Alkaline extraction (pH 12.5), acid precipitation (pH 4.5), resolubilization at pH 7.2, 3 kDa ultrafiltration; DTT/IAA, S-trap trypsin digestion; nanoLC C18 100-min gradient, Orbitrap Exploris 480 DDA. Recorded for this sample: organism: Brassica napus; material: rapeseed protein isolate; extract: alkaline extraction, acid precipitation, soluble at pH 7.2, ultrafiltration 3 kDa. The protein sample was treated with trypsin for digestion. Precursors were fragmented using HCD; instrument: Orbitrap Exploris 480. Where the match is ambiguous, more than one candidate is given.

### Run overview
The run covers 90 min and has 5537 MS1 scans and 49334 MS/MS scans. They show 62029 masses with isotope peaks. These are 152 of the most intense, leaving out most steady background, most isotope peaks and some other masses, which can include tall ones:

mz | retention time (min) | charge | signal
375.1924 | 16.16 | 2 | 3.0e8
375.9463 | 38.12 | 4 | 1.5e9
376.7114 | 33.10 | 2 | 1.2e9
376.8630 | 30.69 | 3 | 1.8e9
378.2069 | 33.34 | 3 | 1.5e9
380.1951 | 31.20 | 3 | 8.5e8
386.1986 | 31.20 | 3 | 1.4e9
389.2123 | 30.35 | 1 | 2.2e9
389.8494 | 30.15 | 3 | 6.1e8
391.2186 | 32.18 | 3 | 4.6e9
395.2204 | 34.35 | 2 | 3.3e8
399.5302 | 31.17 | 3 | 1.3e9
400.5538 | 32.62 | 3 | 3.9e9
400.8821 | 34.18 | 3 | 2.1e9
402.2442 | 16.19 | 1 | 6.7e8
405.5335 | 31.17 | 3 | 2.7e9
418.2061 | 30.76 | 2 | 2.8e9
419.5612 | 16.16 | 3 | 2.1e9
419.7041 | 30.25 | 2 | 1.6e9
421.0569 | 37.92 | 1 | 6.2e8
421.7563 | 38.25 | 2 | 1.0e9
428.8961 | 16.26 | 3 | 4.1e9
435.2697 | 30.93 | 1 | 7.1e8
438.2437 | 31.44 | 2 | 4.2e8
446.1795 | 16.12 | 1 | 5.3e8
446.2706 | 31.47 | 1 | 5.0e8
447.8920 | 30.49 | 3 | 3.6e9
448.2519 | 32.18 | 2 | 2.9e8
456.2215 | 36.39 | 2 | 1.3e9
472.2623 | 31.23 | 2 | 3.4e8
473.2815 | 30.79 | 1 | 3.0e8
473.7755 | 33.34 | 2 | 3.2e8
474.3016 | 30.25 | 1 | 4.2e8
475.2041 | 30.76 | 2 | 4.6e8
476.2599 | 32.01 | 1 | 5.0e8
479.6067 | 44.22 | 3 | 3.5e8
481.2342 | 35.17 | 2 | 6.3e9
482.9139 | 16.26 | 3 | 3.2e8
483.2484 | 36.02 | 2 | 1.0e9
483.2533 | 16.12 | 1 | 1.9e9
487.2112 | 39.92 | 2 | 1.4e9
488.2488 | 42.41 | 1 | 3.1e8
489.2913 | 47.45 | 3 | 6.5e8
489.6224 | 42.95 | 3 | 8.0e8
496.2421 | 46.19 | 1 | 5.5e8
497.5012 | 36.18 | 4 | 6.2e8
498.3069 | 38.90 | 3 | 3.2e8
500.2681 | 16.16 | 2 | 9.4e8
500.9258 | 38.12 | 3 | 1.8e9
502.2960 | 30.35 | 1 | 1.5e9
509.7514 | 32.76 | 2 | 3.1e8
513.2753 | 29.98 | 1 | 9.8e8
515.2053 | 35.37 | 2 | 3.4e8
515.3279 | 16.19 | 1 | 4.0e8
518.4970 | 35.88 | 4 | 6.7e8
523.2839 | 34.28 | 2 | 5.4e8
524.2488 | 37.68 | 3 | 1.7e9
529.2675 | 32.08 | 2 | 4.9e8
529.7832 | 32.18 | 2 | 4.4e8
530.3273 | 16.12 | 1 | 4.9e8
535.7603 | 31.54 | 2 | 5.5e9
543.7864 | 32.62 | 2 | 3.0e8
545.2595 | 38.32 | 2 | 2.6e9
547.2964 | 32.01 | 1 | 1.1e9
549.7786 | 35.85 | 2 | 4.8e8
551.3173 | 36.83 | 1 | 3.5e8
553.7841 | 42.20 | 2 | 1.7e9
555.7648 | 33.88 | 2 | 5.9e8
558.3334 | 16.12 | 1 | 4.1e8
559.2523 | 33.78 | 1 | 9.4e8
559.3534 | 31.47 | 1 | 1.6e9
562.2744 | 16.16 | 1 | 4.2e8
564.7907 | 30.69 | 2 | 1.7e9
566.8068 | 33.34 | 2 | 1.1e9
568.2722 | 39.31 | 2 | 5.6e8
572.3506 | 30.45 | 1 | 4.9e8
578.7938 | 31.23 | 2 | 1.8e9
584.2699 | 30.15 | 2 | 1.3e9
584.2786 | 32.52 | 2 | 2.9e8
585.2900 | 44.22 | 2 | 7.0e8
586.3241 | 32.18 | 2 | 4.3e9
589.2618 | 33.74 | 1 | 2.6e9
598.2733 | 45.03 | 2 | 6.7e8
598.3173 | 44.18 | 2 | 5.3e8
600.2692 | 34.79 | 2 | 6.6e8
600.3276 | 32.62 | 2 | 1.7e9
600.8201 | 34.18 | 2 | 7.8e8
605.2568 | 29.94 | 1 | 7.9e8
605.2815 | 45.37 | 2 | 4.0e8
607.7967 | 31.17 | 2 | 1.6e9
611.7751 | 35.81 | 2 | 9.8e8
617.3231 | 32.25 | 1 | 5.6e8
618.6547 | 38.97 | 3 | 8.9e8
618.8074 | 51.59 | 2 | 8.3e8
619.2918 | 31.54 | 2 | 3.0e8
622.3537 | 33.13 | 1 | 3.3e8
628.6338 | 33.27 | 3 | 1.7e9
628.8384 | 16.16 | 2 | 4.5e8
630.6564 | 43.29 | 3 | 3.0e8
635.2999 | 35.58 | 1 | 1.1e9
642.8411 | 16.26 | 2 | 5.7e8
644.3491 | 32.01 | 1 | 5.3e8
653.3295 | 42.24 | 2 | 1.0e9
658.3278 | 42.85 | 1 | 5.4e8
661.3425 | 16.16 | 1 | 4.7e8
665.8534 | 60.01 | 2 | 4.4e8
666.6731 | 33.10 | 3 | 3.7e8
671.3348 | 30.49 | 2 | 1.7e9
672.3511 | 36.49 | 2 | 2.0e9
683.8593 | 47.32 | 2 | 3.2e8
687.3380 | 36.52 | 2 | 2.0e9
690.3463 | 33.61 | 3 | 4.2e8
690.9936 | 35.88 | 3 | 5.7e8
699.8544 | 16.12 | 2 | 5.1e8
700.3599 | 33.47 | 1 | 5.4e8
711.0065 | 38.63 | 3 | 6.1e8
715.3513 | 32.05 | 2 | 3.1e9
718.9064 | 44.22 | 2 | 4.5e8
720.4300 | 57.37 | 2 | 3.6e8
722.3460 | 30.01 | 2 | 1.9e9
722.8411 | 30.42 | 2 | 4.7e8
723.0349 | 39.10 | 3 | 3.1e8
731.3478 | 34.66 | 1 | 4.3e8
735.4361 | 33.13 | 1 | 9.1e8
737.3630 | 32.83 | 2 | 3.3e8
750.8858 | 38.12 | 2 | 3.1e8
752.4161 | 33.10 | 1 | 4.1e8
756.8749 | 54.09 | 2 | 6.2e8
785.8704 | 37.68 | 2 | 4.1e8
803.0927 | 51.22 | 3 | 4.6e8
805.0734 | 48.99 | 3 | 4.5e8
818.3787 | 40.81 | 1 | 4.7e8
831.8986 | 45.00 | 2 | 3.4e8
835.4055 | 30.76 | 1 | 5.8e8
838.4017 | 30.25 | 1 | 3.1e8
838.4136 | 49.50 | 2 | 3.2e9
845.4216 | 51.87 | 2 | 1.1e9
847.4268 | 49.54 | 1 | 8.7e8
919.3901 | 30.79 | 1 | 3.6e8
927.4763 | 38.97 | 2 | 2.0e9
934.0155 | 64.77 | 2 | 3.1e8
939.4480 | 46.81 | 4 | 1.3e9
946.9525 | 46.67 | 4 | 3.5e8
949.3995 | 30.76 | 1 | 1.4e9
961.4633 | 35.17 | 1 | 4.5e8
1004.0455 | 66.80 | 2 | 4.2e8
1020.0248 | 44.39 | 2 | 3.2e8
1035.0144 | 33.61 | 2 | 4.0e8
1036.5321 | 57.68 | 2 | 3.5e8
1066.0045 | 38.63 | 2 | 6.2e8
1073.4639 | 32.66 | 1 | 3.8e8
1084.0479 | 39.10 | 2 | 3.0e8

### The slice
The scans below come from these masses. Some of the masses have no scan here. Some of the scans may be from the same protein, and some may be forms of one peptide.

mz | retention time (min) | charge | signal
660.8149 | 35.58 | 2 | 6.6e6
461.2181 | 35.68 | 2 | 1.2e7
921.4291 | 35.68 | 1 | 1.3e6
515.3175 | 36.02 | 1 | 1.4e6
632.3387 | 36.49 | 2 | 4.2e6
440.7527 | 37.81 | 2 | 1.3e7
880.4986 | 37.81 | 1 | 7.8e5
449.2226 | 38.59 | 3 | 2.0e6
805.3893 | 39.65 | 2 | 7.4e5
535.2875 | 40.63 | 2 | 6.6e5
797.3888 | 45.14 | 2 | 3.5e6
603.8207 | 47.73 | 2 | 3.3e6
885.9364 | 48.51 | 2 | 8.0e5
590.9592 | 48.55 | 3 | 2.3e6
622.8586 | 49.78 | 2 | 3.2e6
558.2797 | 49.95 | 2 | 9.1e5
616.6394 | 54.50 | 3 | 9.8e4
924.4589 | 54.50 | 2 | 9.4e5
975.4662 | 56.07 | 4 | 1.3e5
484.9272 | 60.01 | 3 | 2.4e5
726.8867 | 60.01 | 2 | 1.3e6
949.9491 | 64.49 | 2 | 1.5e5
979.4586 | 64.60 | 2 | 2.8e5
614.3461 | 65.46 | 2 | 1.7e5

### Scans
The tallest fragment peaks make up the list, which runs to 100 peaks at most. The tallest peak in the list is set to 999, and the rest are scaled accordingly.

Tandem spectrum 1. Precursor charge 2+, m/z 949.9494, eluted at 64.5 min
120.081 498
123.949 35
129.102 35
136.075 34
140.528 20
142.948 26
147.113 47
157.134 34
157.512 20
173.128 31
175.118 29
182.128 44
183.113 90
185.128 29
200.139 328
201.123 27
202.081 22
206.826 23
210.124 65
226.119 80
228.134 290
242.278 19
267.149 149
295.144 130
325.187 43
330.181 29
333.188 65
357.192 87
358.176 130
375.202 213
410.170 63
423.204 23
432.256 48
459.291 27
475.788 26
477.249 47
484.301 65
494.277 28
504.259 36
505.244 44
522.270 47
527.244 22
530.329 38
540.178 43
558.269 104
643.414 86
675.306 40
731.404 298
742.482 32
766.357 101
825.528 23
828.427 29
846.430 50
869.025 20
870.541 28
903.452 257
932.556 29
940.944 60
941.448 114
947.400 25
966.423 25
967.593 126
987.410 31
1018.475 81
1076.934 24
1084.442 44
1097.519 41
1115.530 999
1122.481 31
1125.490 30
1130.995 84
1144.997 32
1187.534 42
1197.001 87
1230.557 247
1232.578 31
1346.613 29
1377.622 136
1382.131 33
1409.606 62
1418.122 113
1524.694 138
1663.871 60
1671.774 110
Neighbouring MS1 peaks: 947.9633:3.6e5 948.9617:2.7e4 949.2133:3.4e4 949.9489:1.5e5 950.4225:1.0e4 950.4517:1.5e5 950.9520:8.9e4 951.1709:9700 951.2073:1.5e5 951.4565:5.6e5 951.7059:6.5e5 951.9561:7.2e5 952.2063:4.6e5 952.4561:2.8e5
Peak labels:
m/z 175.118: y1
m/z 333.188: y3
m/z 432.256: y4
m/z 731.404: y7
m/z 846.430: y8
m/z 903.452: y9
m/z 1018.475: y10
m/z 1115.530: y11
m/z 558.269: y11²⁺
m/z 1230.557: y12
m/z 1377.622: y13
m/z 1524.694: y14
m/z 1671.774: y15
m/z 228.134: b2
m/z 375.202: b3
m/z 522.270: b4
m/z 828.427: y8-H2O
m/z 1097.519: y11-H2O
m/z 210.124: b2-H2O
m/z 357.192: b3-H2O
m/z 358.176: b3-NH3
m/z 504.259: b4-H2O
m/z 505.244: b4-NH3
m/z 766.357: b6-H2O
m/z 200.139: a2
m/z 494.277: a4
m/z 940.944: parent-H2O²⁺
m/z 267.149: internal FF-CO
m/z 295.144: internal FF
m/z 410.170: internal FFD
m/z 120.081: imm(F)
m/z 941.448: parent-H2O²⁺ 13C
Peptide: QVFFFDPDGN[Deamidated]GLEVASR [99%]

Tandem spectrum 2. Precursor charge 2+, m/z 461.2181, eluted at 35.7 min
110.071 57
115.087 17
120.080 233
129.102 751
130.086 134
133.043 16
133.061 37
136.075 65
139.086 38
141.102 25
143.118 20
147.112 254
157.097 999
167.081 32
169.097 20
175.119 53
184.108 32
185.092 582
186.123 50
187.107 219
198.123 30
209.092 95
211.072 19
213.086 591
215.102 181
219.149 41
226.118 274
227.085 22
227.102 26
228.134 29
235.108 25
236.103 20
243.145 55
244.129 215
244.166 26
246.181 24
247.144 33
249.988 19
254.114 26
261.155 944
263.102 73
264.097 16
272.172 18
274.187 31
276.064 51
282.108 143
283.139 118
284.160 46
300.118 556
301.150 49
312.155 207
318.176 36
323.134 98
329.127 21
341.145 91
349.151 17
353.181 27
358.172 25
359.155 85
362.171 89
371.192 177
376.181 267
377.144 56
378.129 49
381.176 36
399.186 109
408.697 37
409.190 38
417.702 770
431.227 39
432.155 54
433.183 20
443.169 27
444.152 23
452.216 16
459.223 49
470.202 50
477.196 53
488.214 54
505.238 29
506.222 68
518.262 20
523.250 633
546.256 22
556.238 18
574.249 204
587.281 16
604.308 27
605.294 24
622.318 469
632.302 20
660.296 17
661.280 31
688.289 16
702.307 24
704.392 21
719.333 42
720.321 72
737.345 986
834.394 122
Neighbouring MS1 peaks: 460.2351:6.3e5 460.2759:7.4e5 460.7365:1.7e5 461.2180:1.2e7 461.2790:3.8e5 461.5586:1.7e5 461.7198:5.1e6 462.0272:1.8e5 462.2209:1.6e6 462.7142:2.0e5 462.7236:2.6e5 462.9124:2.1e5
Peak labels:
m/z 147.112: y1
m/z 261.155: y2
m/z 376.181: y3
m/z 523.250: y4
m/z 622.318: y5
m/z 737.345: y6
m/z 834.394: y7
m/z 417.702: y7²⁺
m/z 185.092: b2
m/z 300.118: b3
m/z 399.186: b4
m/z 546.256: b5
m/z 661.280: b6
m/z 129.102: y1-H2O
m/z 130.086: y1-NH3
m/z 243.145: y2-H2O
m/z 244.129: y2-NH3
m/z 358.172: y3-H2O
m/z 359.155: y3-NH3
m/z 505.238: y4-H2O
m/z 506.222: y4-NH3
m/z 604.308: y5-H2O
m/z 605.294: y5-NH3
m/z 719.333: y6-H2O
m/z 720.321: y6-NH3
m/z 408.697: y7-H2O²⁺
m/z 409.190: y7-NH3²⁺
m/z 167.081: b2-H2O
m/z 282.108: b3-H2O
m/z 381.176: b4-H2O
m/z 157.097: a2
m/z 371.192: a4
m/z 518.262: a5
m/z 452.216: parent-H2O²⁺
m/z 187.107: internal DV-CO
m/z 213.086: internal PD
m/z 215.102: internal DV
m/z 219.149: internal VF-CO
m/z 235.108: internal FD-CO
m/z 247.144: internal VF
m/z 263.102: internal FD
m/z 312.155: internal PDV
m/z 362.171: internal DVF
m/z 377.144: internal FDN
m/z 459.223: internal PDVF
m/z 477.196: internal DVFD
m/z 574.249: internal PDVFD
m/z 688.289: internal PDVFDN
m/z 120.080: imm(F)
Peptide: SPDVFDNK [99%]

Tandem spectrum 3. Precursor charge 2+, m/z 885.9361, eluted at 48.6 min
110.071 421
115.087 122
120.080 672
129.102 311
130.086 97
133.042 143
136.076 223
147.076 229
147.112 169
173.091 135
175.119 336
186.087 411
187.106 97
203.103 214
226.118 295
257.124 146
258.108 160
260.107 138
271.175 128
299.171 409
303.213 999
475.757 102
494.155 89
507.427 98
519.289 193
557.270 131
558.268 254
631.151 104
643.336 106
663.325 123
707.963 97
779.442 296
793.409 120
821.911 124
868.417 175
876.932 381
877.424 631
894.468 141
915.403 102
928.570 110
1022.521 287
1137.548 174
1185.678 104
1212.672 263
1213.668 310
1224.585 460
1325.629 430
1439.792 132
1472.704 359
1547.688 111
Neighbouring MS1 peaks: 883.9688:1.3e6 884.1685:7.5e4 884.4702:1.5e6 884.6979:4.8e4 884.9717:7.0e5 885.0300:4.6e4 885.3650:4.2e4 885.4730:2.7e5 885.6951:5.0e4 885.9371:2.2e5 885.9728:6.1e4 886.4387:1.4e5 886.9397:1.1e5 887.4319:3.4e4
Peak labels:
m/z 175.119: y1
m/z 303.213: y2
m/z 519.289: y4
m/z 779.442: y6
m/z 894.468: y7
m/z 1022.521: y8
m/z 1137.548: y9
m/z 1224.585: y10
m/z 1325.629: y11
m/z 663.325: y11²⁺
m/z 1472.704: y12
m/z 821.911: y14²⁺
m/z 186.087: b2
m/z 299.171: b3
m/z 271.175: a3
m/z 876.932: parent-H2O²⁺
m/z 877.424: parent-NH3²⁺
m/z 120.080: imm(F)
Peptide: QGLFTSDQDLFTDKR [99%]

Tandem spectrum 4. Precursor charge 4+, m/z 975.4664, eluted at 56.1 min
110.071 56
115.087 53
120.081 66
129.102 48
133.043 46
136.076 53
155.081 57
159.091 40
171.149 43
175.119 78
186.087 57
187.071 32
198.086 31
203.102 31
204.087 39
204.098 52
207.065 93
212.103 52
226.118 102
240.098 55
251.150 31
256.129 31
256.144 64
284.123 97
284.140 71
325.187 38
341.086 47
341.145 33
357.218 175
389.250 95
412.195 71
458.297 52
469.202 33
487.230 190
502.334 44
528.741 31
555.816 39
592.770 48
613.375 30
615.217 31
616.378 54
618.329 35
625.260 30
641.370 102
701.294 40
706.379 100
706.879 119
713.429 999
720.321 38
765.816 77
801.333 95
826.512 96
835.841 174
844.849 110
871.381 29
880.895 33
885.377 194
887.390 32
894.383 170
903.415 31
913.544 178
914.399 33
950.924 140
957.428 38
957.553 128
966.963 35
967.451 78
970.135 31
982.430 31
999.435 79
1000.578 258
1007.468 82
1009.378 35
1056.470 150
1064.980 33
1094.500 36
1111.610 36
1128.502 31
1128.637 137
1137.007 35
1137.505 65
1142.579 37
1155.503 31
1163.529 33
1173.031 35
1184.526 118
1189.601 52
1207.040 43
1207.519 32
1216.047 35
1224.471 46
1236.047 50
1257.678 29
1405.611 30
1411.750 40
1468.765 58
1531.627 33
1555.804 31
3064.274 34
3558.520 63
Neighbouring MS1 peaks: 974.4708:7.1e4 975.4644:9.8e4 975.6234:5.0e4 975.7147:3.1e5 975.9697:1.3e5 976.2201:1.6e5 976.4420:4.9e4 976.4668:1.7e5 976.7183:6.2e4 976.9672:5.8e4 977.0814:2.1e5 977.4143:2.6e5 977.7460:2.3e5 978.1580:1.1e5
Peak labels:
m/z 175.119: y1
m/z 389.250: y3
m/z 502.334: y4
m/z 616.378: y5
m/z 713.429: y6
m/z 357.218: y6²⁺
m/z 826.512: y7
m/z 913.544: y8
m/z 1000.578: y9
m/z 1128.637: y10
m/z 1257.678: y11
m/z 1411.750: y13
m/z 706.379: y13²⁺
m/z 1468.765: y14
m/z 1555.804: y15
m/z 251.150: b2
m/z 1056.470: b8
m/z 528.741: b8²⁺
m/z 1184.526: b9
m/z 592.770: b9²⁺
m/z 701.294: b11²⁺
m/z 765.816: b12²⁺
m/z 801.333: b13²⁺
m/z 844.849: b14²⁺
m/z 894.383: b15²⁺
m/z 950.924: b16²⁺
m/z 1007.468: b17²⁺
m/z 1064.980: b18²⁺
m/z 1137.007: b20²⁺
m/z 1216.047: b22²⁺
m/z 1111.610: y10-NH3
m/z 555.816: y10-H2O²⁺
m/z 835.841: b14-H2O²⁺
m/z 885.377: b15-H2O²⁺
m/z 1128.502: b20-NH3²⁺
m/z 1163.529: b21-H2O²⁺
m/z 1207.040: b22-H2O²⁺
m/z 1207.519: b22-NH3²⁺
m/z 1236.047: b23-NH3²⁺
m/z 155.081: internal GP
m/z 186.087: internal QG
m/z 187.071: internal GE
m/z 212.103: internal PN
m/z 284.123: internal PGE
m/z 325.187: internal IPN
m/z 341.145: internal GPGE
m/z 110.071: imm(H)
m/z 120.081: imm(F)
m/z 133.043: imm(C(cam))
m/z 706.879: y13²⁺ 13C
m/z 1137.505: b20²⁺ 13C
Peptide: IHFHDC[Carbamidomethyl]FVQGC[Carbamidomethyl]EASVLLDGSASGPGEQSSIPNLTLR [99%]

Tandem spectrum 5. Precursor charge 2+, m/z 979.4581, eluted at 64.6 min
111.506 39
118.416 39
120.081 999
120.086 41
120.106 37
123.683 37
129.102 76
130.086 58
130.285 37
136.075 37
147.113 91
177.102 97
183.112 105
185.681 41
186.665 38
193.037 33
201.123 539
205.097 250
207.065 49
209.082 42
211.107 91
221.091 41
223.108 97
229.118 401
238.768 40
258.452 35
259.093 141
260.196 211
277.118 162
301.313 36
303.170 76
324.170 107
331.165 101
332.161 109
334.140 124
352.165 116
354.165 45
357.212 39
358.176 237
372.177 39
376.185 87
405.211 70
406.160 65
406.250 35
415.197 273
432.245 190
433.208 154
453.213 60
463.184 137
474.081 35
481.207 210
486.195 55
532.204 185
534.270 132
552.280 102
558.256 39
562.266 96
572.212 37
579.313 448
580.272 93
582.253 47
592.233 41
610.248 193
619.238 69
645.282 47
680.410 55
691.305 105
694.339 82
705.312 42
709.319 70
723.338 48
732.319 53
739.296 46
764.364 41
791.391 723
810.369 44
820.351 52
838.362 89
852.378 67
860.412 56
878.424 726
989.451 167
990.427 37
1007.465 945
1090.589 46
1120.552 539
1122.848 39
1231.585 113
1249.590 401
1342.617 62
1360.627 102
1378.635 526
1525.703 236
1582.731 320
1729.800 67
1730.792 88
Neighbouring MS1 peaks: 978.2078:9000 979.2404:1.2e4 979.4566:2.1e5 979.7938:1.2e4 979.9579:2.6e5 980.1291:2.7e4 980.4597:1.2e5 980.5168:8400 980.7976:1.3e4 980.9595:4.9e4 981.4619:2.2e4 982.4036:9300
Peak labels:
m/z 147.113: y1
m/z 260.196: y2
m/z 432.245: y4
m/z 579.313: y5
m/z 694.339: y6
m/z 791.391: y7
m/z 878.424: y8
m/z 1007.465: y9
m/z 1120.552: y10
m/z 1249.590: y11
m/z 1378.635: y12
m/z 1525.703: y13
m/z 1582.731: y14
m/z 1729.800: y15
m/z 229.118: b2
m/z 376.185: b3
m/z 433.208: b4
m/z 580.272: b5
m/z 709.319: b6
m/z 838.362: b7
m/z 129.102: y1-H2O
m/z 130.086: y1-NH3
m/z 357.212: y3-H2O
m/z 860.412: y8-H2O
m/z 989.451: y9-H2O
m/z 1231.585: y11-H2O
m/z 1360.627: y12-H2O
m/z 211.107: b2-H2O
m/z 358.176: b3-H2O
m/z 415.197: b4-H2O
m/z 562.266: b5-H2O
m/z 691.305: b6-H2O
m/z 820.351: b7-H2O
m/z 201.123: a2
m/z 405.211: a4
m/z 552.280: a5
m/z 810.369: a7
m/z 177.102: internal FG-CO
m/z 205.097: internal FG
m/z 259.093: internal EE
m/z 277.118: internal FE
m/z 334.140: internal GFE
m/z 352.165: internal FGF
m/z 354.165: internal EEI-H2O
m/z 372.177: internal EEI
m/z 406.160: internal FEE
m/z 463.184: internal GFEE
m/z 481.207: internal FGFE
m/z 532.204: internal PDFGD
m/z 120.081: imm(F)
m/z 1730.792: y15 13C
Peptide: EVFGFEEIESPDFGDLK [99%]

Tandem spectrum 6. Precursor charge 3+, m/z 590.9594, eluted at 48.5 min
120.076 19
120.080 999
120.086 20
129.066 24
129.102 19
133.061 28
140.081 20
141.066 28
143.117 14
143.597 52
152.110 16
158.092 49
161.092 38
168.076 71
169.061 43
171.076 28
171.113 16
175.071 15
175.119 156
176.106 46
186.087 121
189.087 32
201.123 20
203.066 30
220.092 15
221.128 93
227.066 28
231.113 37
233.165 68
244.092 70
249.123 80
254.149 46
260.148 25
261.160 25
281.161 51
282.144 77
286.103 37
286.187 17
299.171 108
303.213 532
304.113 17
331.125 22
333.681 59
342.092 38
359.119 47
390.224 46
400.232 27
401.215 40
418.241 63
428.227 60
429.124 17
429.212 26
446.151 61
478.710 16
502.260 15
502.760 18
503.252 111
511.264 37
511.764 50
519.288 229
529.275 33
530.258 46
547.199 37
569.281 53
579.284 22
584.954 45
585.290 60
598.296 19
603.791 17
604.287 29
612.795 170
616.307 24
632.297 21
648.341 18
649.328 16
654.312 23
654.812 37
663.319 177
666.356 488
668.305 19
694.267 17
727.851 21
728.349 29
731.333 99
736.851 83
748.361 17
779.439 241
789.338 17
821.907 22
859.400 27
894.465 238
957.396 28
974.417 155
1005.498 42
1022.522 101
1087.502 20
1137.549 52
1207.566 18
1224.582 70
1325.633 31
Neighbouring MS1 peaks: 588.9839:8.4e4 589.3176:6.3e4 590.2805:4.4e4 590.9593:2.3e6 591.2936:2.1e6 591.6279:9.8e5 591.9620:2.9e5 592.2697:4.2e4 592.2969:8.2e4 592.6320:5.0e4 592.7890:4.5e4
The same neutral mass as scan 3, in a different charge state and at about the same time. Shared peaks include scan 3's y6, y7, y8, y9, y10, y11, y11²⁺ and y14²⁺.
Peak labels:
m/z 175.119: y1
m/z 303.213: y2
m/z 152.110: y2²⁺
m/z 418.241: y3
m/z 519.288: y4
m/z 260.148: y4²⁺
m/z 666.356: y5
m/z 333.681: y5²⁺
m/z 779.439: y6
m/z 390.224: y6²⁺
m/z 894.465: y7
m/z 1022.522: y8
m/z 511.764: y8²⁺
m/z 1137.549: y9
m/z 569.281: y9²⁺
m/z 1224.582: y10
m/z 612.795: y10²⁺
m/z 1325.633: y11
m/z 663.319: y11²⁺
m/z 736.851: y12²⁺
m/z 821.907: y14²⁺
m/z 186.087: b2
m/z 299.171: b3
m/z 286.187: y2-NH3
m/z 143.597: y2-NH3²⁺
m/z 400.232: y3-H2O
m/z 401.215: y3-NH3
m/z 502.260: y4-NH3
m/z 648.341: y5-H2O
m/z 649.328: y5-NH3
m/z 1005.498: y8-NH3
m/z 502.760: y8-H2O²⁺
m/z 503.252: y8-NH3²⁺
m/z 1207.566: y10-NH3
m/z 603.791: y10-H2O²⁺
m/z 604.287: y10-NH3²⁺
m/z 654.312: y11-H2O²⁺
m/z 727.851: y12-H2O²⁺
m/z 168.076: b2-H2O
m/z 169.061: b2-NH3
m/z 281.161: b3-H2O
m/z 282.144: b3-NH3
m/z 428.227: b4-H2O
m/z 429.212: b4-NH3
m/z 529.275: b5-H2O
m/z 530.258: b5-NH3
m/z 616.307: b6-H2O
m/z 731.333: b7-H2O
m/z 859.400: b8-H2O
m/z 974.417: b9-H2O
m/z 1087.502: b10-H2O
m/z 158.092: a2
m/z 584.954: parent-H2O³⁺
m/z 143.117: internal GL-CO
m/z 161.092: internal TS-CO
m/z 171.076: internal TS-H2O
m/z 171.113: internal GL
m/z 175.071: internal SD-CO
m/z 189.087: internal TS
m/z 203.066: internal SD
m/z 221.128: internal FT-CO
m/z 231.113: internal FT-H2O
m/z 233.165: internal LF-CO
m/z 244.092: internal DQ
m/z 249.123: internal FT
m/z 261.160: internal LF
m/z 286.103: internal TSD-H2O
m/z 304.113: internal TSD
m/z 331.125: internal SDQ
m/z 359.119: internal DQD
m/z 446.151: internal SDQD
m/z 120.080: imm(F)
m/z 585.290: parent-H2O³⁺ 13C
m/z 728.349: y12-H2O²⁺ 13C
Peptide: QGLFTSDQDLFTDKR [99%]

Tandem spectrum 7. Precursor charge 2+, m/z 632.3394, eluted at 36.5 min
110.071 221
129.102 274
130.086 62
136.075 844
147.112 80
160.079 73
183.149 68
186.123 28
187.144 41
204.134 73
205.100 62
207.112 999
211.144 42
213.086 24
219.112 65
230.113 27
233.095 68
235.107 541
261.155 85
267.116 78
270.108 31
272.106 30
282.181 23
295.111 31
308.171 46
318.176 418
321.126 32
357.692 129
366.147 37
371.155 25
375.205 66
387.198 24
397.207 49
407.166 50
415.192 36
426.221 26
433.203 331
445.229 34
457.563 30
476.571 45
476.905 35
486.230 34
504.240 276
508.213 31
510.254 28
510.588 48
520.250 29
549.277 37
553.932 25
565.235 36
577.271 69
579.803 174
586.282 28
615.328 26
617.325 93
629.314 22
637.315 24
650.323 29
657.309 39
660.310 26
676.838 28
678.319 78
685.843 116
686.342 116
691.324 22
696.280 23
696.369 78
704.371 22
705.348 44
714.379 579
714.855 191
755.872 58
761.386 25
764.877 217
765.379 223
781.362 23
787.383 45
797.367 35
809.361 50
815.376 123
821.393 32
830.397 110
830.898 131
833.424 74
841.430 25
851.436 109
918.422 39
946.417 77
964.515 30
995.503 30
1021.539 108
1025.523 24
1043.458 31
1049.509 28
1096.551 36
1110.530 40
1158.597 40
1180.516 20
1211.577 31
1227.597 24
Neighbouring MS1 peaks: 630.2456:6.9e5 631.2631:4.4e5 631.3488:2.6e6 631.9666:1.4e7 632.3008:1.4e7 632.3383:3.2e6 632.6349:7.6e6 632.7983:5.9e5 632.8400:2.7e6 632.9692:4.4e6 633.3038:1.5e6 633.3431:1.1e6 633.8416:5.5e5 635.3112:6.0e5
Peak labels: nothing assigned
Peptide: none found

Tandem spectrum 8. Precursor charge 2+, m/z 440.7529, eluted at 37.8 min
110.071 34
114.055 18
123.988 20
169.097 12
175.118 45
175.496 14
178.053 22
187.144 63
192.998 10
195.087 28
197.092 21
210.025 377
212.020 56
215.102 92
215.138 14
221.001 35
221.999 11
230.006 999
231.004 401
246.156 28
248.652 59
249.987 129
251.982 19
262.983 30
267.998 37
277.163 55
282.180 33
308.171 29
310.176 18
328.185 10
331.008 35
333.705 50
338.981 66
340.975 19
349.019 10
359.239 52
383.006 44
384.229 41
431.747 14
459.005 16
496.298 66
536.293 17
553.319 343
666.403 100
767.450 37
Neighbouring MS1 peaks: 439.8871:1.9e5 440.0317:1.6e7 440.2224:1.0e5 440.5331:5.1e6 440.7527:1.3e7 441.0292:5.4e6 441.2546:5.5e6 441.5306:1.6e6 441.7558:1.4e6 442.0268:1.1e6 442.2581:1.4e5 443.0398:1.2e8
Peak labels:
m/z 175.118: y1
m/z 246.156: y2
m/z 359.239: y3
m/z 496.298: y4
m/z 248.652: y4²⁺
m/z 553.319: y5
m/z 277.163: y5²⁺
m/z 666.403: y6
m/z 333.705: y6²⁺
m/z 767.450: y7
m/z 384.229: y7²⁺
m/z 114.055: b1
m/z 215.102: b2
m/z 328.185: b3
m/z 536.293: y5-NH3
m/z 197.092: b2-H2O
m/z 310.176: b3-H2O
m/z 431.747: parent-H2O²⁺
m/z 308.171: internal LGH
m/z 110.071: imm(H)
Peptide: [Acetyl]-ATLGHIAR [99%]

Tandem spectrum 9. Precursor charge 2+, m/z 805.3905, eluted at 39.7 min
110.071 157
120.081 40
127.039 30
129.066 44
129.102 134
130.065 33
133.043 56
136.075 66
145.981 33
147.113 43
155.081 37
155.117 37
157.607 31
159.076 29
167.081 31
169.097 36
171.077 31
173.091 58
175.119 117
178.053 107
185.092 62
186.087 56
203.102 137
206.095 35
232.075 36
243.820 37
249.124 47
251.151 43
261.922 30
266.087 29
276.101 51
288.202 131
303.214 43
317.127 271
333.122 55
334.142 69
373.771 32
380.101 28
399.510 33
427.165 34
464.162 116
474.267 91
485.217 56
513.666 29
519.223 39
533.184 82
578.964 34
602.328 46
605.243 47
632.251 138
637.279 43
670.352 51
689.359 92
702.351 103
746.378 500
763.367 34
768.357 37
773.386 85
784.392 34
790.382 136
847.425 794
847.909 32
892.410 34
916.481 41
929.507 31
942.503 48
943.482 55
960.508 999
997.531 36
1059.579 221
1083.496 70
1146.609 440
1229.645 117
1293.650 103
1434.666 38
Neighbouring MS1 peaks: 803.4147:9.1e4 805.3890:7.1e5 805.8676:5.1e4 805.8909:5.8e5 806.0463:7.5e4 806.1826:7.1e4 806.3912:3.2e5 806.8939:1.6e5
Peak labels:
m/z 175.119: y1
m/z 288.202: y2
m/z 474.267: y4
m/z 602.328: y5
m/z 689.359: y6
m/z 746.378: y7
m/z 847.425: y8
m/z 960.508: y9
m/z 1059.579: y10
m/z 1146.609: y11
m/z 1293.650: y12
m/z 317.127: b3
m/z 464.162: b4
m/z 942.503: y9-H2O
m/z 943.482: y9-NH3
m/z 1229.645: y12-CH4SO
m/z 702.351: y13-H2O²⁺
m/z 533.184: b5-H2O
m/z 632.251: b6-H2O
m/z 773.386: parent-CH4SO²⁺
m/z 159.076: internal TG
m/z 186.087: internal GQ
m/z 276.101: internal QM[Oxidation]
m/z 333.122: internal GQM[Oxidation]
m/z 334.142: internal M[Oxidation]SV
Peptide: MGQM[Oxidation]SVLTGSQGEIR [98%]

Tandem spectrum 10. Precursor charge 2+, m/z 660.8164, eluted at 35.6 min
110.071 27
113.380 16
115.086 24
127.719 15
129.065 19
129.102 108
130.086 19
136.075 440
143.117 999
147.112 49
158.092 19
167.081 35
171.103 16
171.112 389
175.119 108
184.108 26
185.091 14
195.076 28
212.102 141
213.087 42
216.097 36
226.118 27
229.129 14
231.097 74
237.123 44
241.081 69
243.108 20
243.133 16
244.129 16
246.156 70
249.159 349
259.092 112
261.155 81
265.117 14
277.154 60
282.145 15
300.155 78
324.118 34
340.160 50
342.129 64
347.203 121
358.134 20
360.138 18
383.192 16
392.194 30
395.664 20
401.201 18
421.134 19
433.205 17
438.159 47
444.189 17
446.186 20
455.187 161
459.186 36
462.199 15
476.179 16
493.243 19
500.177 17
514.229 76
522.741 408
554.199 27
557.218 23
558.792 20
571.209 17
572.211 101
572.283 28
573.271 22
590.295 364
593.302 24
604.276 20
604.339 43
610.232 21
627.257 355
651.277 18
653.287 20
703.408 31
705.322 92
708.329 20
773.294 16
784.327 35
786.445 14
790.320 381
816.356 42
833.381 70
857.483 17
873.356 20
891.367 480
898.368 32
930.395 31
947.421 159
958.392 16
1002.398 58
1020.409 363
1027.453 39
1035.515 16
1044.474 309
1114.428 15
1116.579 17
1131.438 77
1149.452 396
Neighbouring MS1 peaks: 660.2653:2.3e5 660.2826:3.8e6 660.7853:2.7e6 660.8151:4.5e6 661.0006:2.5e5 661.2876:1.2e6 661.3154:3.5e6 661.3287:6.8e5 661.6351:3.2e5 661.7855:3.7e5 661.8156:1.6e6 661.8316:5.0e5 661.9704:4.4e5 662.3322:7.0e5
Peak labels:
m/z 147.112: y1
m/z 261.155: y2
m/z 392.194: y3
m/z 493.243: y4
m/z 590.295: y5
m/z 705.322: y6
m/z 833.381: y7
m/z 947.421: y8
m/z 1044.474: y9
m/z 522.741: y9²⁺
m/z 604.276: y10²⁺
m/z 277.154: b2
m/z 129.102: y1-H2O
m/z 130.086: y1-NH3
m/z 244.129: y2-NH3
m/z 572.283: y5-H2O
m/z 573.271: y5-NH3
m/z 816.356: y7-NH3
m/z 930.395: y8-NH3
m/z 1027.453: y9-NH3
m/z 514.229: y9-NH3²⁺
m/z 249.159: a2
m/z 340.160: internal PNQ
m/z 358.134: internal NQD
m/z 444.189: internal PTMN
m/z 455.187: internal PNQD
m/z 653.287: internal PNQDPT
m/z 136.075: imm(Y)
Peptide: LYPNQDPTMNK [99%]

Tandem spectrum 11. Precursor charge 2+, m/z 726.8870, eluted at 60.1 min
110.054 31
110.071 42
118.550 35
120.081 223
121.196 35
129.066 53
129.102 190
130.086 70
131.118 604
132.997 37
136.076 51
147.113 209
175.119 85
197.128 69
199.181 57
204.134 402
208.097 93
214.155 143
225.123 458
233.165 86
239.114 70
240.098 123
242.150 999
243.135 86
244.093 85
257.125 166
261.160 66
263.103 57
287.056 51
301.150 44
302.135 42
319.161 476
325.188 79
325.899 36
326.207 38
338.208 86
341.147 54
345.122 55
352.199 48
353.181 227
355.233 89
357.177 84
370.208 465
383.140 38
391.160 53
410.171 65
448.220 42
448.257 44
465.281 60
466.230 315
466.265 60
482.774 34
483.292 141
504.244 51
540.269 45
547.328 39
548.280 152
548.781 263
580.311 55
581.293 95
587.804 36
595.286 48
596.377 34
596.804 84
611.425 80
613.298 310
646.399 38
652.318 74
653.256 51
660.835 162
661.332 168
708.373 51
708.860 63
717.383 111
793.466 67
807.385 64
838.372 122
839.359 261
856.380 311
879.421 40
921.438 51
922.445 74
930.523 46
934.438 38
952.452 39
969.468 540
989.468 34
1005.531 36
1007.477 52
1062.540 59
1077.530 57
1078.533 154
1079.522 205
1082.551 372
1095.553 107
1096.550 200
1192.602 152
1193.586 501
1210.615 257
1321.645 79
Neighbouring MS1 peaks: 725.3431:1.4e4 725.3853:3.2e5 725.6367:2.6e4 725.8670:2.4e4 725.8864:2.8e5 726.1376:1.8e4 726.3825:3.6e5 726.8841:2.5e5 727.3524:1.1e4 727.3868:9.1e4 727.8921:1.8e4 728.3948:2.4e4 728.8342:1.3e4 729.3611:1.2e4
Peak labels:
m/z 147.113: y1
m/z 448.257: y4
m/z 547.328: y5
m/z 646.399: y6
m/z 793.466: y7
m/z 930.523: y8
m/z 1192.602: y10
m/z 596.804: y10²⁺
m/z 261.160: b2
m/z 807.385: b6
m/z 1005.531: b8
m/z 1062.540: b9
m/z 1193.586: b10
m/z 129.102: y1-H2O
m/z 130.086: y1-NH3
m/z 587.804: y10-H2O²⁺
m/z 661.332: y11-H2O²⁺
m/z 233.165: a2
m/z 110.071: imm(H)
m/z 120.081: imm(F)
Peptide: LFFDHFVVGMIK [99%]

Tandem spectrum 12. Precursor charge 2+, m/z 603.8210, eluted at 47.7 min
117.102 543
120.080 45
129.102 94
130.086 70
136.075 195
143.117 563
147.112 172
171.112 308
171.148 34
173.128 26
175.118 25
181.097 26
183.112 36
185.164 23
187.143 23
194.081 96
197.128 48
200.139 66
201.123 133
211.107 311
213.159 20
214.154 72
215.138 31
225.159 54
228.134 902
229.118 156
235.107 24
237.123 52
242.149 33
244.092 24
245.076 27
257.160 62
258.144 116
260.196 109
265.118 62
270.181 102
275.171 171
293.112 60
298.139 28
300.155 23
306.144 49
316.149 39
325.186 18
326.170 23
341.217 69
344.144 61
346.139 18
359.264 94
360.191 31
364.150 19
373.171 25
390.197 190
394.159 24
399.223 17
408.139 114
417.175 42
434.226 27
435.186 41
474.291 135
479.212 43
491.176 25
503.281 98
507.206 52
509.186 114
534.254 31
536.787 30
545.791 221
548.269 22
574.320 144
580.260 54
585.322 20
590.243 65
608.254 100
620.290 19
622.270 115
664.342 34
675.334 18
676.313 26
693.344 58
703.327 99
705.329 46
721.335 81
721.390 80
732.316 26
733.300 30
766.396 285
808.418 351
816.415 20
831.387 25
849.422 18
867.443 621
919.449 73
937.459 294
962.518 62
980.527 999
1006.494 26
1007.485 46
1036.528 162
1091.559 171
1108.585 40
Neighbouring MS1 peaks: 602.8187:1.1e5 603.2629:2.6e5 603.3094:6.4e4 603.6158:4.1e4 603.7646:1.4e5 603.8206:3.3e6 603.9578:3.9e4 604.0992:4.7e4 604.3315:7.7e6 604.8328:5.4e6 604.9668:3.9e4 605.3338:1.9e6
Peak labels:
m/z 147.112: y1
m/z 275.171: y2
m/z 390.197: y3
m/z 503.281: y4
m/z 574.320: y5
m/z 721.390: y6
m/z 808.418: y7
m/z 937.459: y8
m/z 1036.528: y9
m/z 171.112: b2
m/z 270.181: b3
m/z 399.223: b4
m/z 129.102: y1-H2O
m/z 130.086: y1-NH3
m/z 257.160: y2-H2O
m/z 258.144: y2-NH3
m/z 373.171: y3-NH3
m/z 919.449: y8-H2O
m/z 143.117: a2
m/z 298.139: internal VES-H2O
m/z 300.155: internal AID
m/z 306.144: internal SFA
m/z 316.149: internal VES
m/z 346.139: internal ESF-H2O
m/z 364.150: internal ESF
m/z 435.186: internal ESFA
m/z 120.080: imm(F)
Peptide: GIVESFAIDQK [99%]
Probable co-eluting peptide: VQLTYEDVIK, charge 2, m/z 604.33; its peaks: b2 228.134, y2 260.196, b3 341.217, y3 359.264, y4 474.291, y6 766.396, y7 867.443, y8 980.527, y9 1108.585

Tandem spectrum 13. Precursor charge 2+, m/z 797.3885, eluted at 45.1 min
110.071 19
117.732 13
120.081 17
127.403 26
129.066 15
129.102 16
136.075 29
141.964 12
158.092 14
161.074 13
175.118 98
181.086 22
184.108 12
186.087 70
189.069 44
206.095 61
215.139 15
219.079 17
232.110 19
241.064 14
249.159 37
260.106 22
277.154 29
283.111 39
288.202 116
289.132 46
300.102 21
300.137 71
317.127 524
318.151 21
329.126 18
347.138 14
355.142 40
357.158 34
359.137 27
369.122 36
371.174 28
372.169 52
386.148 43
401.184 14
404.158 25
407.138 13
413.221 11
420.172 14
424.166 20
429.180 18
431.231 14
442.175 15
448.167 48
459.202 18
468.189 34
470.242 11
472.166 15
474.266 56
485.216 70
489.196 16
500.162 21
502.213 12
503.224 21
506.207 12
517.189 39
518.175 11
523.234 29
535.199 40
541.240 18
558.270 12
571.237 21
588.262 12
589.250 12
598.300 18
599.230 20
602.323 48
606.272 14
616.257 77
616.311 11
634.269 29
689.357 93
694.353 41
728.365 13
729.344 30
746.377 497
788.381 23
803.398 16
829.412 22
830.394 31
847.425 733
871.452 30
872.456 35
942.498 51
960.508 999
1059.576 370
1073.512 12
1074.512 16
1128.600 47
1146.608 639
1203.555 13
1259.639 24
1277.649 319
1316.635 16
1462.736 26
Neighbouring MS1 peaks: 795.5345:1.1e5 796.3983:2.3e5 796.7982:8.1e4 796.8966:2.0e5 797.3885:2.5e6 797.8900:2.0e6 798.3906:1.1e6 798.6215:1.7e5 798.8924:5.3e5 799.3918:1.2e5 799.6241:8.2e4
Against scan 9, this peptide measures about 16.00 Da lighter. Recurring here: scan 9's y4, y5, y6, y7, y8, y9, y10 and y11. Moved by the same mass: that scan's b4 to 448.167, y12 to 1277.649.
Peak labels:
m/z 175.118: y1
m/z 288.202: y2
m/z 474.266: y4
m/z 602.323: y5
m/z 689.357: y6
m/z 746.377: y7
m/z 847.425: y8
m/z 960.508: y9
m/z 1059.576: y10
m/z 1146.608: y11
m/z 1277.649: y12
m/z 1462.736: y14
m/z 189.069: b2
m/z 317.127: b3
m/z 448.167: b4
m/z 535.199: b5
m/z 634.269: b6
m/z 158.092: y1-NH3
m/z 728.365: y7-H2O
m/z 829.412: y8-H2O
m/z 942.498: y9-H2O
m/z 1128.600: y11-H2O
m/z 1259.639: y12-H2O
m/z 694.353: y13-H2O²⁺
m/z 300.102: b3-NH3
m/z 517.189: b5-H2O
m/z 518.175: b5-NH3
m/z 616.257: b6-H2O
m/z 729.344: b7-H2O
m/z 830.394: b8-H2O
m/z 161.074: a2
m/z 289.132: a3
m/z 420.172: a4
m/z 606.272: a6
m/z 788.381: parent-H2O²⁺
m/z 186.087: internal GQ
m/z 215.139: internal LT
m/z 219.079: internal MS
m/z 232.110: internal QM-CO
m/z 260.106: internal QM
m/z 329.126: internal QMS-H2O
m/z 347.138: internal QMS
m/z 404.158: internal GQMS
m/z 431.231: internal MSVL
Peptide: MGQMSVLTGSQGEIR [99%]

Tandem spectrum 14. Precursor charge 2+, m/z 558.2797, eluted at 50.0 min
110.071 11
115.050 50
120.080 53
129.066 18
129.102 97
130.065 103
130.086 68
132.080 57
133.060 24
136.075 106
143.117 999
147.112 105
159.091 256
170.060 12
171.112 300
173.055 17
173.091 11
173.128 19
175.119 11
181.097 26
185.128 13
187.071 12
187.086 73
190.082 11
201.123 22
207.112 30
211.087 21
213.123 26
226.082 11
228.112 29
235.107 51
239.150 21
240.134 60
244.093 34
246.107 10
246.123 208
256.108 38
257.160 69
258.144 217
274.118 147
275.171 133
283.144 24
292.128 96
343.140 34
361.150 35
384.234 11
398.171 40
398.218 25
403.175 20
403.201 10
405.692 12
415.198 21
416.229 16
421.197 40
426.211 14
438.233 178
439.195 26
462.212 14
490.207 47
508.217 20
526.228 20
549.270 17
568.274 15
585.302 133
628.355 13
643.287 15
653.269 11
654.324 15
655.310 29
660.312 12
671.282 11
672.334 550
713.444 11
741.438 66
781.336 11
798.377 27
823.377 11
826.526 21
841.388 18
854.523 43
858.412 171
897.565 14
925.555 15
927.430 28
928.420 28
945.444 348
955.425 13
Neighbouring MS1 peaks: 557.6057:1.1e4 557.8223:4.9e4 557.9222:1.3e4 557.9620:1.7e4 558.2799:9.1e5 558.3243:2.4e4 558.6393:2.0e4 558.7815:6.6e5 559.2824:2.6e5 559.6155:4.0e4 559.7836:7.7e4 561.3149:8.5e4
Peak labels:
m/z 147.112: y1
m/z 275.171: y2
m/z 438.233: y3
m/z 585.302: y4
m/z 672.334: y5
m/z 858.412: y6
m/z 945.444: y7
m/z 171.112: b2
m/z 258.144: b3
m/z 841.388: b7
m/z 129.102: y1-H2O
m/z 130.086: y1-NH3
m/z 257.160: y2-H2O
m/z 568.274: y4-NH3
m/z 654.324: y5-H2O
m/z 655.310: y5-NH3
m/z 421.197: y6-NH3²⁺
m/z 927.430: y7-H2O
m/z 928.420: y7-NH3
m/z 240.134: b3-H2O
m/z 426.211: b4-H2O
m/z 660.312: b6-H2O
m/z 823.377: b7-H2O
m/z 143.117: a2
m/z 549.270: parent-H2O²⁺
m/z 173.128: internal LS-CO
m/z 201.123: internal LS
m/z 207.112: internal SF-CO
m/z 235.107: internal SF
m/z 246.123: internal SW-CO
m/z 256.108: internal SW-H2O
m/z 274.118: internal SW
m/z 292.128: internal YQ
m/z 343.140: internal SWS-H2O
m/z 361.150: internal SWS
m/z 398.171: internal SFY
m/z 439.195: internal FYQ
m/z 508.217: internal SWSF
m/z 526.228: internal SFYQ
m/z 120.080: imm(F)
m/z 136.075: imm(Y)
m/z 159.091: imm(W)
Peptide: GLSWSFYQK [99%]

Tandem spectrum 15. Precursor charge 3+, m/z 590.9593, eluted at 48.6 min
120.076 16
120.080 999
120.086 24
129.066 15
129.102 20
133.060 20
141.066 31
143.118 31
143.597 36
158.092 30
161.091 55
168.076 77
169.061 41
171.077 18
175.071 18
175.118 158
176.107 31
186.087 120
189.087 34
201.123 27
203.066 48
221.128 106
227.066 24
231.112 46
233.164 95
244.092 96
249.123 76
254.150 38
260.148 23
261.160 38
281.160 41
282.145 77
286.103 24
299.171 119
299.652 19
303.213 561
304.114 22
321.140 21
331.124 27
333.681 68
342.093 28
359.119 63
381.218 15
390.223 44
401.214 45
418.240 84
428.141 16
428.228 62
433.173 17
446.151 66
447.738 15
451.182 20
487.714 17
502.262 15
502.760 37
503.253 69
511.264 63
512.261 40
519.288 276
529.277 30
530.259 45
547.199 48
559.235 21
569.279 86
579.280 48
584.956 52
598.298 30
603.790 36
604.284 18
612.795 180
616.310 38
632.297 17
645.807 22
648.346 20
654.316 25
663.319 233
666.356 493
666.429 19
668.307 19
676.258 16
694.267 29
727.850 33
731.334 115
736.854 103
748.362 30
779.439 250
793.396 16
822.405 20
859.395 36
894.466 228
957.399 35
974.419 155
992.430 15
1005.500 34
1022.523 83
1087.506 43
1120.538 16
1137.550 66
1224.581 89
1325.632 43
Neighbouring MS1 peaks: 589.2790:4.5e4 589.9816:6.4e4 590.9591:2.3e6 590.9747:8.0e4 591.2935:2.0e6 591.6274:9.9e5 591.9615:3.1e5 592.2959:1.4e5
Same precursor as scan 6 and at about the same time. The peaks in common include scan 6's y8, y9, y9²⁺, y10, y10²⁺, y11, y11²⁺ and y12²⁺.
Peak labels:
m/z 175.118: y1
m/z 303.213: y2
m/z 418.240: y3
m/z 519.288: y4
m/z 260.148: y4²⁺
m/z 666.356: y5
m/z 333.681: y5²⁺
m/z 779.439: y6
m/z 390.223: y6²⁺
m/z 894.466: y7
m/z 447.738: y7²⁺
m/z 1022.523: y8
m/z 1137.550: y9
m/z 569.279: y9²⁺
m/z 1224.581: y10
m/z 612.795: y10²⁺
m/z 1325.632: y11
m/z 663.319: y11²⁺
m/z 736.854: y12²⁺
m/z 793.396: y13²⁺
m/z 186.087: b2
m/z 299.171: b3
m/z 992.430: b9
m/z 143.597: y2-NH3²⁺
m/z 401.214: y3-NH3
m/z 502.262: y4-NH3
m/z 648.346: y5-H2O
m/z 381.218: y6-H2O²⁺
m/z 1005.500: y8-NH3
m/z 502.760: y8-H2O²⁺
m/z 503.253: y8-NH3²⁺
m/z 603.790: y10-H2O²⁺
m/z 604.284: y10-NH3²⁺
m/z 654.316: y11-H2O²⁺
m/z 727.850: y12-H2O²⁺
m/z 168.076: b2-H2O
m/z 169.061: b2-NH3
m/z 281.160: b3-H2O
m/z 282.145: b3-NH3
m/z 428.228: b4-H2O
m/z 529.277: b5-H2O
m/z 530.259: b5-NH3
m/z 616.310: b6-H2O
m/z 731.334: b7-H2O
m/z 859.395: b8-H2O
m/z 974.419: b9-H2O
m/z 1087.506: b10-H2O
m/z 158.092: a2
m/z 584.956: parent-H2O³⁺
m/z 161.091: internal TS-CO
m/z 171.077: internal TS-H2O
m/z 175.071: internal SD-CO
m/z 189.087: internal TS
m/z 203.066: internal SD
m/z 221.128: internal FT-CO
m/z 231.112: internal FT-H2O
m/z 233.164: internal LF-CO
m/z 244.092: internal DQ
m/z 249.123: internal FT
m/z 261.160: internal LF
m/z 286.103: internal TSD-H2O
m/z 304.114: internal TSD
m/z 331.124: internal SDQ
m/z 359.119: internal DQD
m/z 446.151: internal SDQD
m/z 451.182: internal FTSD
m/z 120.080: imm(F)
Peptide: QGLFTSDQDLFTDKR [99%]

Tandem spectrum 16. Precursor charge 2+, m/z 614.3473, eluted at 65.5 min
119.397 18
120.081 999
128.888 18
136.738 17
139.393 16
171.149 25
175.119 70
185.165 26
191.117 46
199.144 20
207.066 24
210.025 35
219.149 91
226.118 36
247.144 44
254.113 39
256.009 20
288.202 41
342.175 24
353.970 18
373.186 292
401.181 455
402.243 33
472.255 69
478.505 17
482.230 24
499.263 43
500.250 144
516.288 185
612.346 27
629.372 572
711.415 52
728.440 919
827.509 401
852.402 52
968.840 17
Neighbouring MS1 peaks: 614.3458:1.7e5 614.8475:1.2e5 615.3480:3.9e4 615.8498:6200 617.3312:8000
Peak labels:
m/z 175.119: y1
m/z 288.202: y2
m/z 402.243: y3
m/z 516.288: y4
m/z 629.372: y5
m/z 728.440: y6
m/z 827.509: y7
m/z 254.113: b3
m/z 401.181: b4
m/z 500.250: b5
m/z 499.263: y4-NH3
m/z 612.346: y5-NH3
m/z 711.415: y6-NH3
m/z 226.118: a3
m/z 373.186: a4
m/z 472.255: a5
m/z 171.149: internal VV-CO
m/z 199.144: internal VV
m/z 219.149: internal FV-CO
m/z 247.144: internal FV
m/z 342.175: internal INN
m/z 120.081: imm(F)
Peptide: [Gln->pyro-Glu]-QAAFVVINNLR [99%]

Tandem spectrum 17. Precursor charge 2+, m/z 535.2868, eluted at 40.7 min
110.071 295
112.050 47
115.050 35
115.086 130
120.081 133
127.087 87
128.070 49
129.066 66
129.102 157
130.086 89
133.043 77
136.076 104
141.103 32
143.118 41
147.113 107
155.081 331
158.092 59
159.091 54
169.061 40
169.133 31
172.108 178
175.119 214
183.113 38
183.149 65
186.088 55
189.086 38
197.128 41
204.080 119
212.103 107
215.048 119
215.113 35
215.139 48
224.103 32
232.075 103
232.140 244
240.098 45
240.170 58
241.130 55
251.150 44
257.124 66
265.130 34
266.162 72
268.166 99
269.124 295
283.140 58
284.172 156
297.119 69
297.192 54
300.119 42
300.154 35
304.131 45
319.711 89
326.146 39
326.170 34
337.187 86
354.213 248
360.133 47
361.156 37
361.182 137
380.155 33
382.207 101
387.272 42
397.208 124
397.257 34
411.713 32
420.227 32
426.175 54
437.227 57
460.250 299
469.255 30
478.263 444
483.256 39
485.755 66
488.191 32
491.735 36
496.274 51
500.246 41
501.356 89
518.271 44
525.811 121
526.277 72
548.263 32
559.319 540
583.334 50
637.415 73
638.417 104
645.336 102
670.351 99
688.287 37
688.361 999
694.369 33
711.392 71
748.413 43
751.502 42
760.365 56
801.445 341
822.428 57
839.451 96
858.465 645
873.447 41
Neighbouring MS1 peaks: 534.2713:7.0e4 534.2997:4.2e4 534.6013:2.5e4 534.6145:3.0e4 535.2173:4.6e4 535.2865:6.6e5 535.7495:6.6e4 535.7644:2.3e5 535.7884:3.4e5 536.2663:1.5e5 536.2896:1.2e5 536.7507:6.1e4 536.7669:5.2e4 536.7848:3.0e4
Peak labels:
m/z 175.119: y1
m/z 232.140: y2
m/z 361.182: y3
m/z 460.250: y4
m/z 559.319: y5
m/z 688.361: y6
m/z 801.445: y7
m/z 858.465: y8
m/z 478.263: y9²⁺
m/z 115.050: b2
m/z 212.103: b3
m/z 269.124: b4
m/z 382.207: b5
m/z 158.092: y1-NH3
m/z 215.113: y2-NH3
m/z 670.351: y6-H2O
m/z 469.255: y9-H2O²⁺
m/z 241.130: a4
m/z 354.213: a5
m/z 526.277: parent-H2O²⁺
m/z 127.087: internal GP-CO
m/z 155.081: internal GP
m/z 268.166: internal PGL
m/z 300.154: internal GLE
m/z 397.208: internal PGLE
m/z 496.274: internal PGLEV
Peptide: GGPGLEVVEGR [99%]

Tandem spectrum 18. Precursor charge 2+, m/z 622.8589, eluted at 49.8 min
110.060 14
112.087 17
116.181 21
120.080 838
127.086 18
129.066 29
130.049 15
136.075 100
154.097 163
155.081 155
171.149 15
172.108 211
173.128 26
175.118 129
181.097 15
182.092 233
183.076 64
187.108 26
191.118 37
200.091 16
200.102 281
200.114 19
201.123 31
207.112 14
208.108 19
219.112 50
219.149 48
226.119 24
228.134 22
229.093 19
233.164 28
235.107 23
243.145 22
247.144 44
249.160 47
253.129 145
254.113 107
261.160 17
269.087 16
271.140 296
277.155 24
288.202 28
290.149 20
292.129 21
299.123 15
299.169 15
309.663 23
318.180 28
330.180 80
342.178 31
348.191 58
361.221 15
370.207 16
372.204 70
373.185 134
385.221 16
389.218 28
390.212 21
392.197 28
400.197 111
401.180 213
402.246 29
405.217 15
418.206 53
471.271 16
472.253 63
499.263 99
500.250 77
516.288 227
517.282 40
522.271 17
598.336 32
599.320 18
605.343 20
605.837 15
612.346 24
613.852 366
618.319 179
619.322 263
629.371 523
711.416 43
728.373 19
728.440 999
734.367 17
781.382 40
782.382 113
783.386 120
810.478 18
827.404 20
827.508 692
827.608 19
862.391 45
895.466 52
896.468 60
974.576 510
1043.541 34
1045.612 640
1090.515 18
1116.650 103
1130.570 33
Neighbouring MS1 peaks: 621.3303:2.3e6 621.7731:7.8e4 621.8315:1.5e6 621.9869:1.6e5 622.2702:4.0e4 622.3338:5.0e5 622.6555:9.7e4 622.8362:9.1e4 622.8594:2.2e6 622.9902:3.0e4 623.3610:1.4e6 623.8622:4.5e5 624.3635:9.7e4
Against scan 16, this peptide measures about 17.02 Da heavier. Recurring here: scan 16's y1, y2, y3, y4, y5, y6 and y7. Moved by the same mass: scan 16's b3 to 271.140, b4 to 418.206.
Peak labels:
m/z 175.118: y1
m/z 288.202: y2
m/z 402.246: y3
m/z 516.288: y4
m/z 629.371: y5
m/z 728.440: y6
m/z 827.508: y7
m/z 974.576: y8
m/z 1045.612: y9
m/z 1116.650: y10
m/z 200.102: b2
m/z 271.140: b3
m/z 418.206: b4
m/z 385.221: y3-NH3
m/z 612.346: y5-NH3
m/z 810.478: y7-NH3
m/z 182.092: b2-H2O
m/z 183.076: b2-NH3
m/z 253.129: b3-H2O
m/z 254.113: b3-NH3
m/z 400.197: b4-H2O
m/z 401.180: b4-NH3
m/z 499.263: b5-H2O
m/z 500.250: b5-NH3
m/z 598.336: b6-H2O
m/z 599.320: b6-NH3
m/z 711.416: b7-H2O
m/z 172.108: a2
m/z 243.145: a3
m/z 390.212: a4
m/z 613.852: parent-H2O²⁺
m/z 191.118: internal AF-CO
m/z 219.112: internal AF
m/z 219.149: internal FV-CO
m/z 228.134: internal IN
m/z 229.093: internal NN
m/z 247.144: internal FV
m/z 290.149: internal AAF
m/z 318.180: internal AFV
m/z 342.178: internal INN
m/z 389.218: internal AAFV
m/z 112.087: imm(R-NH3)
m/z 120.080: imm(F)
Peptide: QAAFVVINNLR [99%]

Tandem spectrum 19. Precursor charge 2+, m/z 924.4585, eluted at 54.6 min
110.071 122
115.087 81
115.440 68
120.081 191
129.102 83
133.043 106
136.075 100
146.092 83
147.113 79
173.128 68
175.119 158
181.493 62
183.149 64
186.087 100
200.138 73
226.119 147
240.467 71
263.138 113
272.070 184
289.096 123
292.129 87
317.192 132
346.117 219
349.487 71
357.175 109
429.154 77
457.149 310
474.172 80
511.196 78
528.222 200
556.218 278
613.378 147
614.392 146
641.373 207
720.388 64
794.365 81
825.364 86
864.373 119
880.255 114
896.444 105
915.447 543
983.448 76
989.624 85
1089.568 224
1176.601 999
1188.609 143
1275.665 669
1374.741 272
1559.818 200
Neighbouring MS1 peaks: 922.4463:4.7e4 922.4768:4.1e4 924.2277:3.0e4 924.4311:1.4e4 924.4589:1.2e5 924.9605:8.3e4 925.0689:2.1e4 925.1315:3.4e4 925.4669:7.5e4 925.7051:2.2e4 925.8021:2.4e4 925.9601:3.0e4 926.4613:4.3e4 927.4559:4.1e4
Peak labels:
m/z 175.119: y1
m/z 317.192: y3
m/z 614.392: y6
m/z 1089.568: y10
m/z 1176.601: y11
m/z 1275.665: y12
m/z 1374.741: y13
m/z 1559.818: y15
m/z 289.096: b2
m/z 346.117: b3
m/z 474.172: b4
m/z 272.070: b2-NH3
m/z 457.149: b4-NH3
m/z 556.218: b5-NH3
m/z 915.447: parent-H2O²⁺
m/z 186.087: internal GQ
m/z 133.043: imm(C(cam))
Peptide: QC[Carbamidomethyl]GQVVSC[Carbamidomethyl]SDILALAAR [99%]

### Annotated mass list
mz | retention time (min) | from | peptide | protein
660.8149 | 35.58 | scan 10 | LYPNQDPTMNK | Peroxidase (A0A816Z7S3)
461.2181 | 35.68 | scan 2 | SPDVFDNK | Peroxidase (A0A816Z7S3)
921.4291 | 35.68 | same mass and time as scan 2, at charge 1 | SPDVFDNK | Peroxidase (A0A816Z7S3)
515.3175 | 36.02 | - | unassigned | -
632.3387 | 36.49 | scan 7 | unassigned | -
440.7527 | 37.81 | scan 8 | [Acetyl]-ATLGHIAR | VOC domain-containing protein (A0ABQ7ZT25)
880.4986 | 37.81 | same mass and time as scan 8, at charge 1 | [Acetyl]-ATLGHIAR | VOC domain-containing protein (A0ABQ7ZT25)
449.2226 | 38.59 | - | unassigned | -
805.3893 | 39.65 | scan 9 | MGQM[Oxidation]SVLTGSQGEIR | Peroxidase (A0A816Z7S3)
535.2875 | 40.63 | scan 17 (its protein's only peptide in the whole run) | GGPGLEVVEGR | BnaC05g44250D protein (A0A078GTT2) (rests on one peptide)
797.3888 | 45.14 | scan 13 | MGQMSVLTGSQGEIR | Peroxidase (A0A816Z7S3)
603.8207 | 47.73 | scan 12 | GIVESFAIDQK | Peroxidase (A0A816Z7S3)
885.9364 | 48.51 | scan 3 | QGLFTSDQDLFTDKR | Peroxidase (A0A816Z7S3)
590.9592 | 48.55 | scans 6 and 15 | QGLFTSDQDLFTDKR | Peroxidase (A0A816Z7S3)
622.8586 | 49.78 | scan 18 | QAAFVVINNLR | Peroxidase (A0A816Z7S3)
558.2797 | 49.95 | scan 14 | GLSWSFYQK | Peroxidase (A0A816Z7S3)
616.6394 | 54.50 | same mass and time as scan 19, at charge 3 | QC[Carbamidomethyl]GQVVSC[Carbamidomethyl]SDILALAAR | Peroxidase (A0A816Z7S3)
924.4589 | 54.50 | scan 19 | QC[Carbamidomethyl]GQVVSC[Carbamidomethyl]SDILALAAR | Peroxidase (A0A816Z7S3)
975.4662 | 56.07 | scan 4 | IHFHDC[Carbamidomethyl]FVQGC[Carbamidomethyl]EASVLLDGSASGPGEQSSIPNLTLR | Peroxidase (A0A816Z7S3)
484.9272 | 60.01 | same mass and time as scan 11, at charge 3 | LFFDHFVVGMIK | Peroxidase (A0A816Z7S3)
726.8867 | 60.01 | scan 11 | LFFDHFVVGMIK | Peroxidase (A0A816Z7S3)
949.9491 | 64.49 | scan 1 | QVFFFDPDGN[Deamidated]GLEVASR | VOC domain-containing protein (A0ABQ7ZT25)
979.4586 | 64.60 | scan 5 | EVFGFEEIESPDFGDLK | VOC domain-containing protein (A0ABQ7ZT25)
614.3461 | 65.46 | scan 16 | [Gln->pyro-Glu]-QAAFVVINNLR | Peroxidase (A0A816Z7S3)

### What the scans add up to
- Scans 1, 5 and 8: 3 peptides of VOC domain-containing protein (HID58_059399, A0ABQ7ZT25). These scans cover residues 6-13, 27-43 and 122-138 of its 141 residues.
- Scans 2, 3, 4, 6, 9, 10, 11, 12, 13, 14, 15, 16, 18 and 19: 10 peptides of Peroxidase (DARMORV10_A07P37830.1, A0A816Z7S3). These scans cover residues 46-54, 84-130, 136-152, 230-240, 265-272, 281-295 and 298-335 of its 362 residues.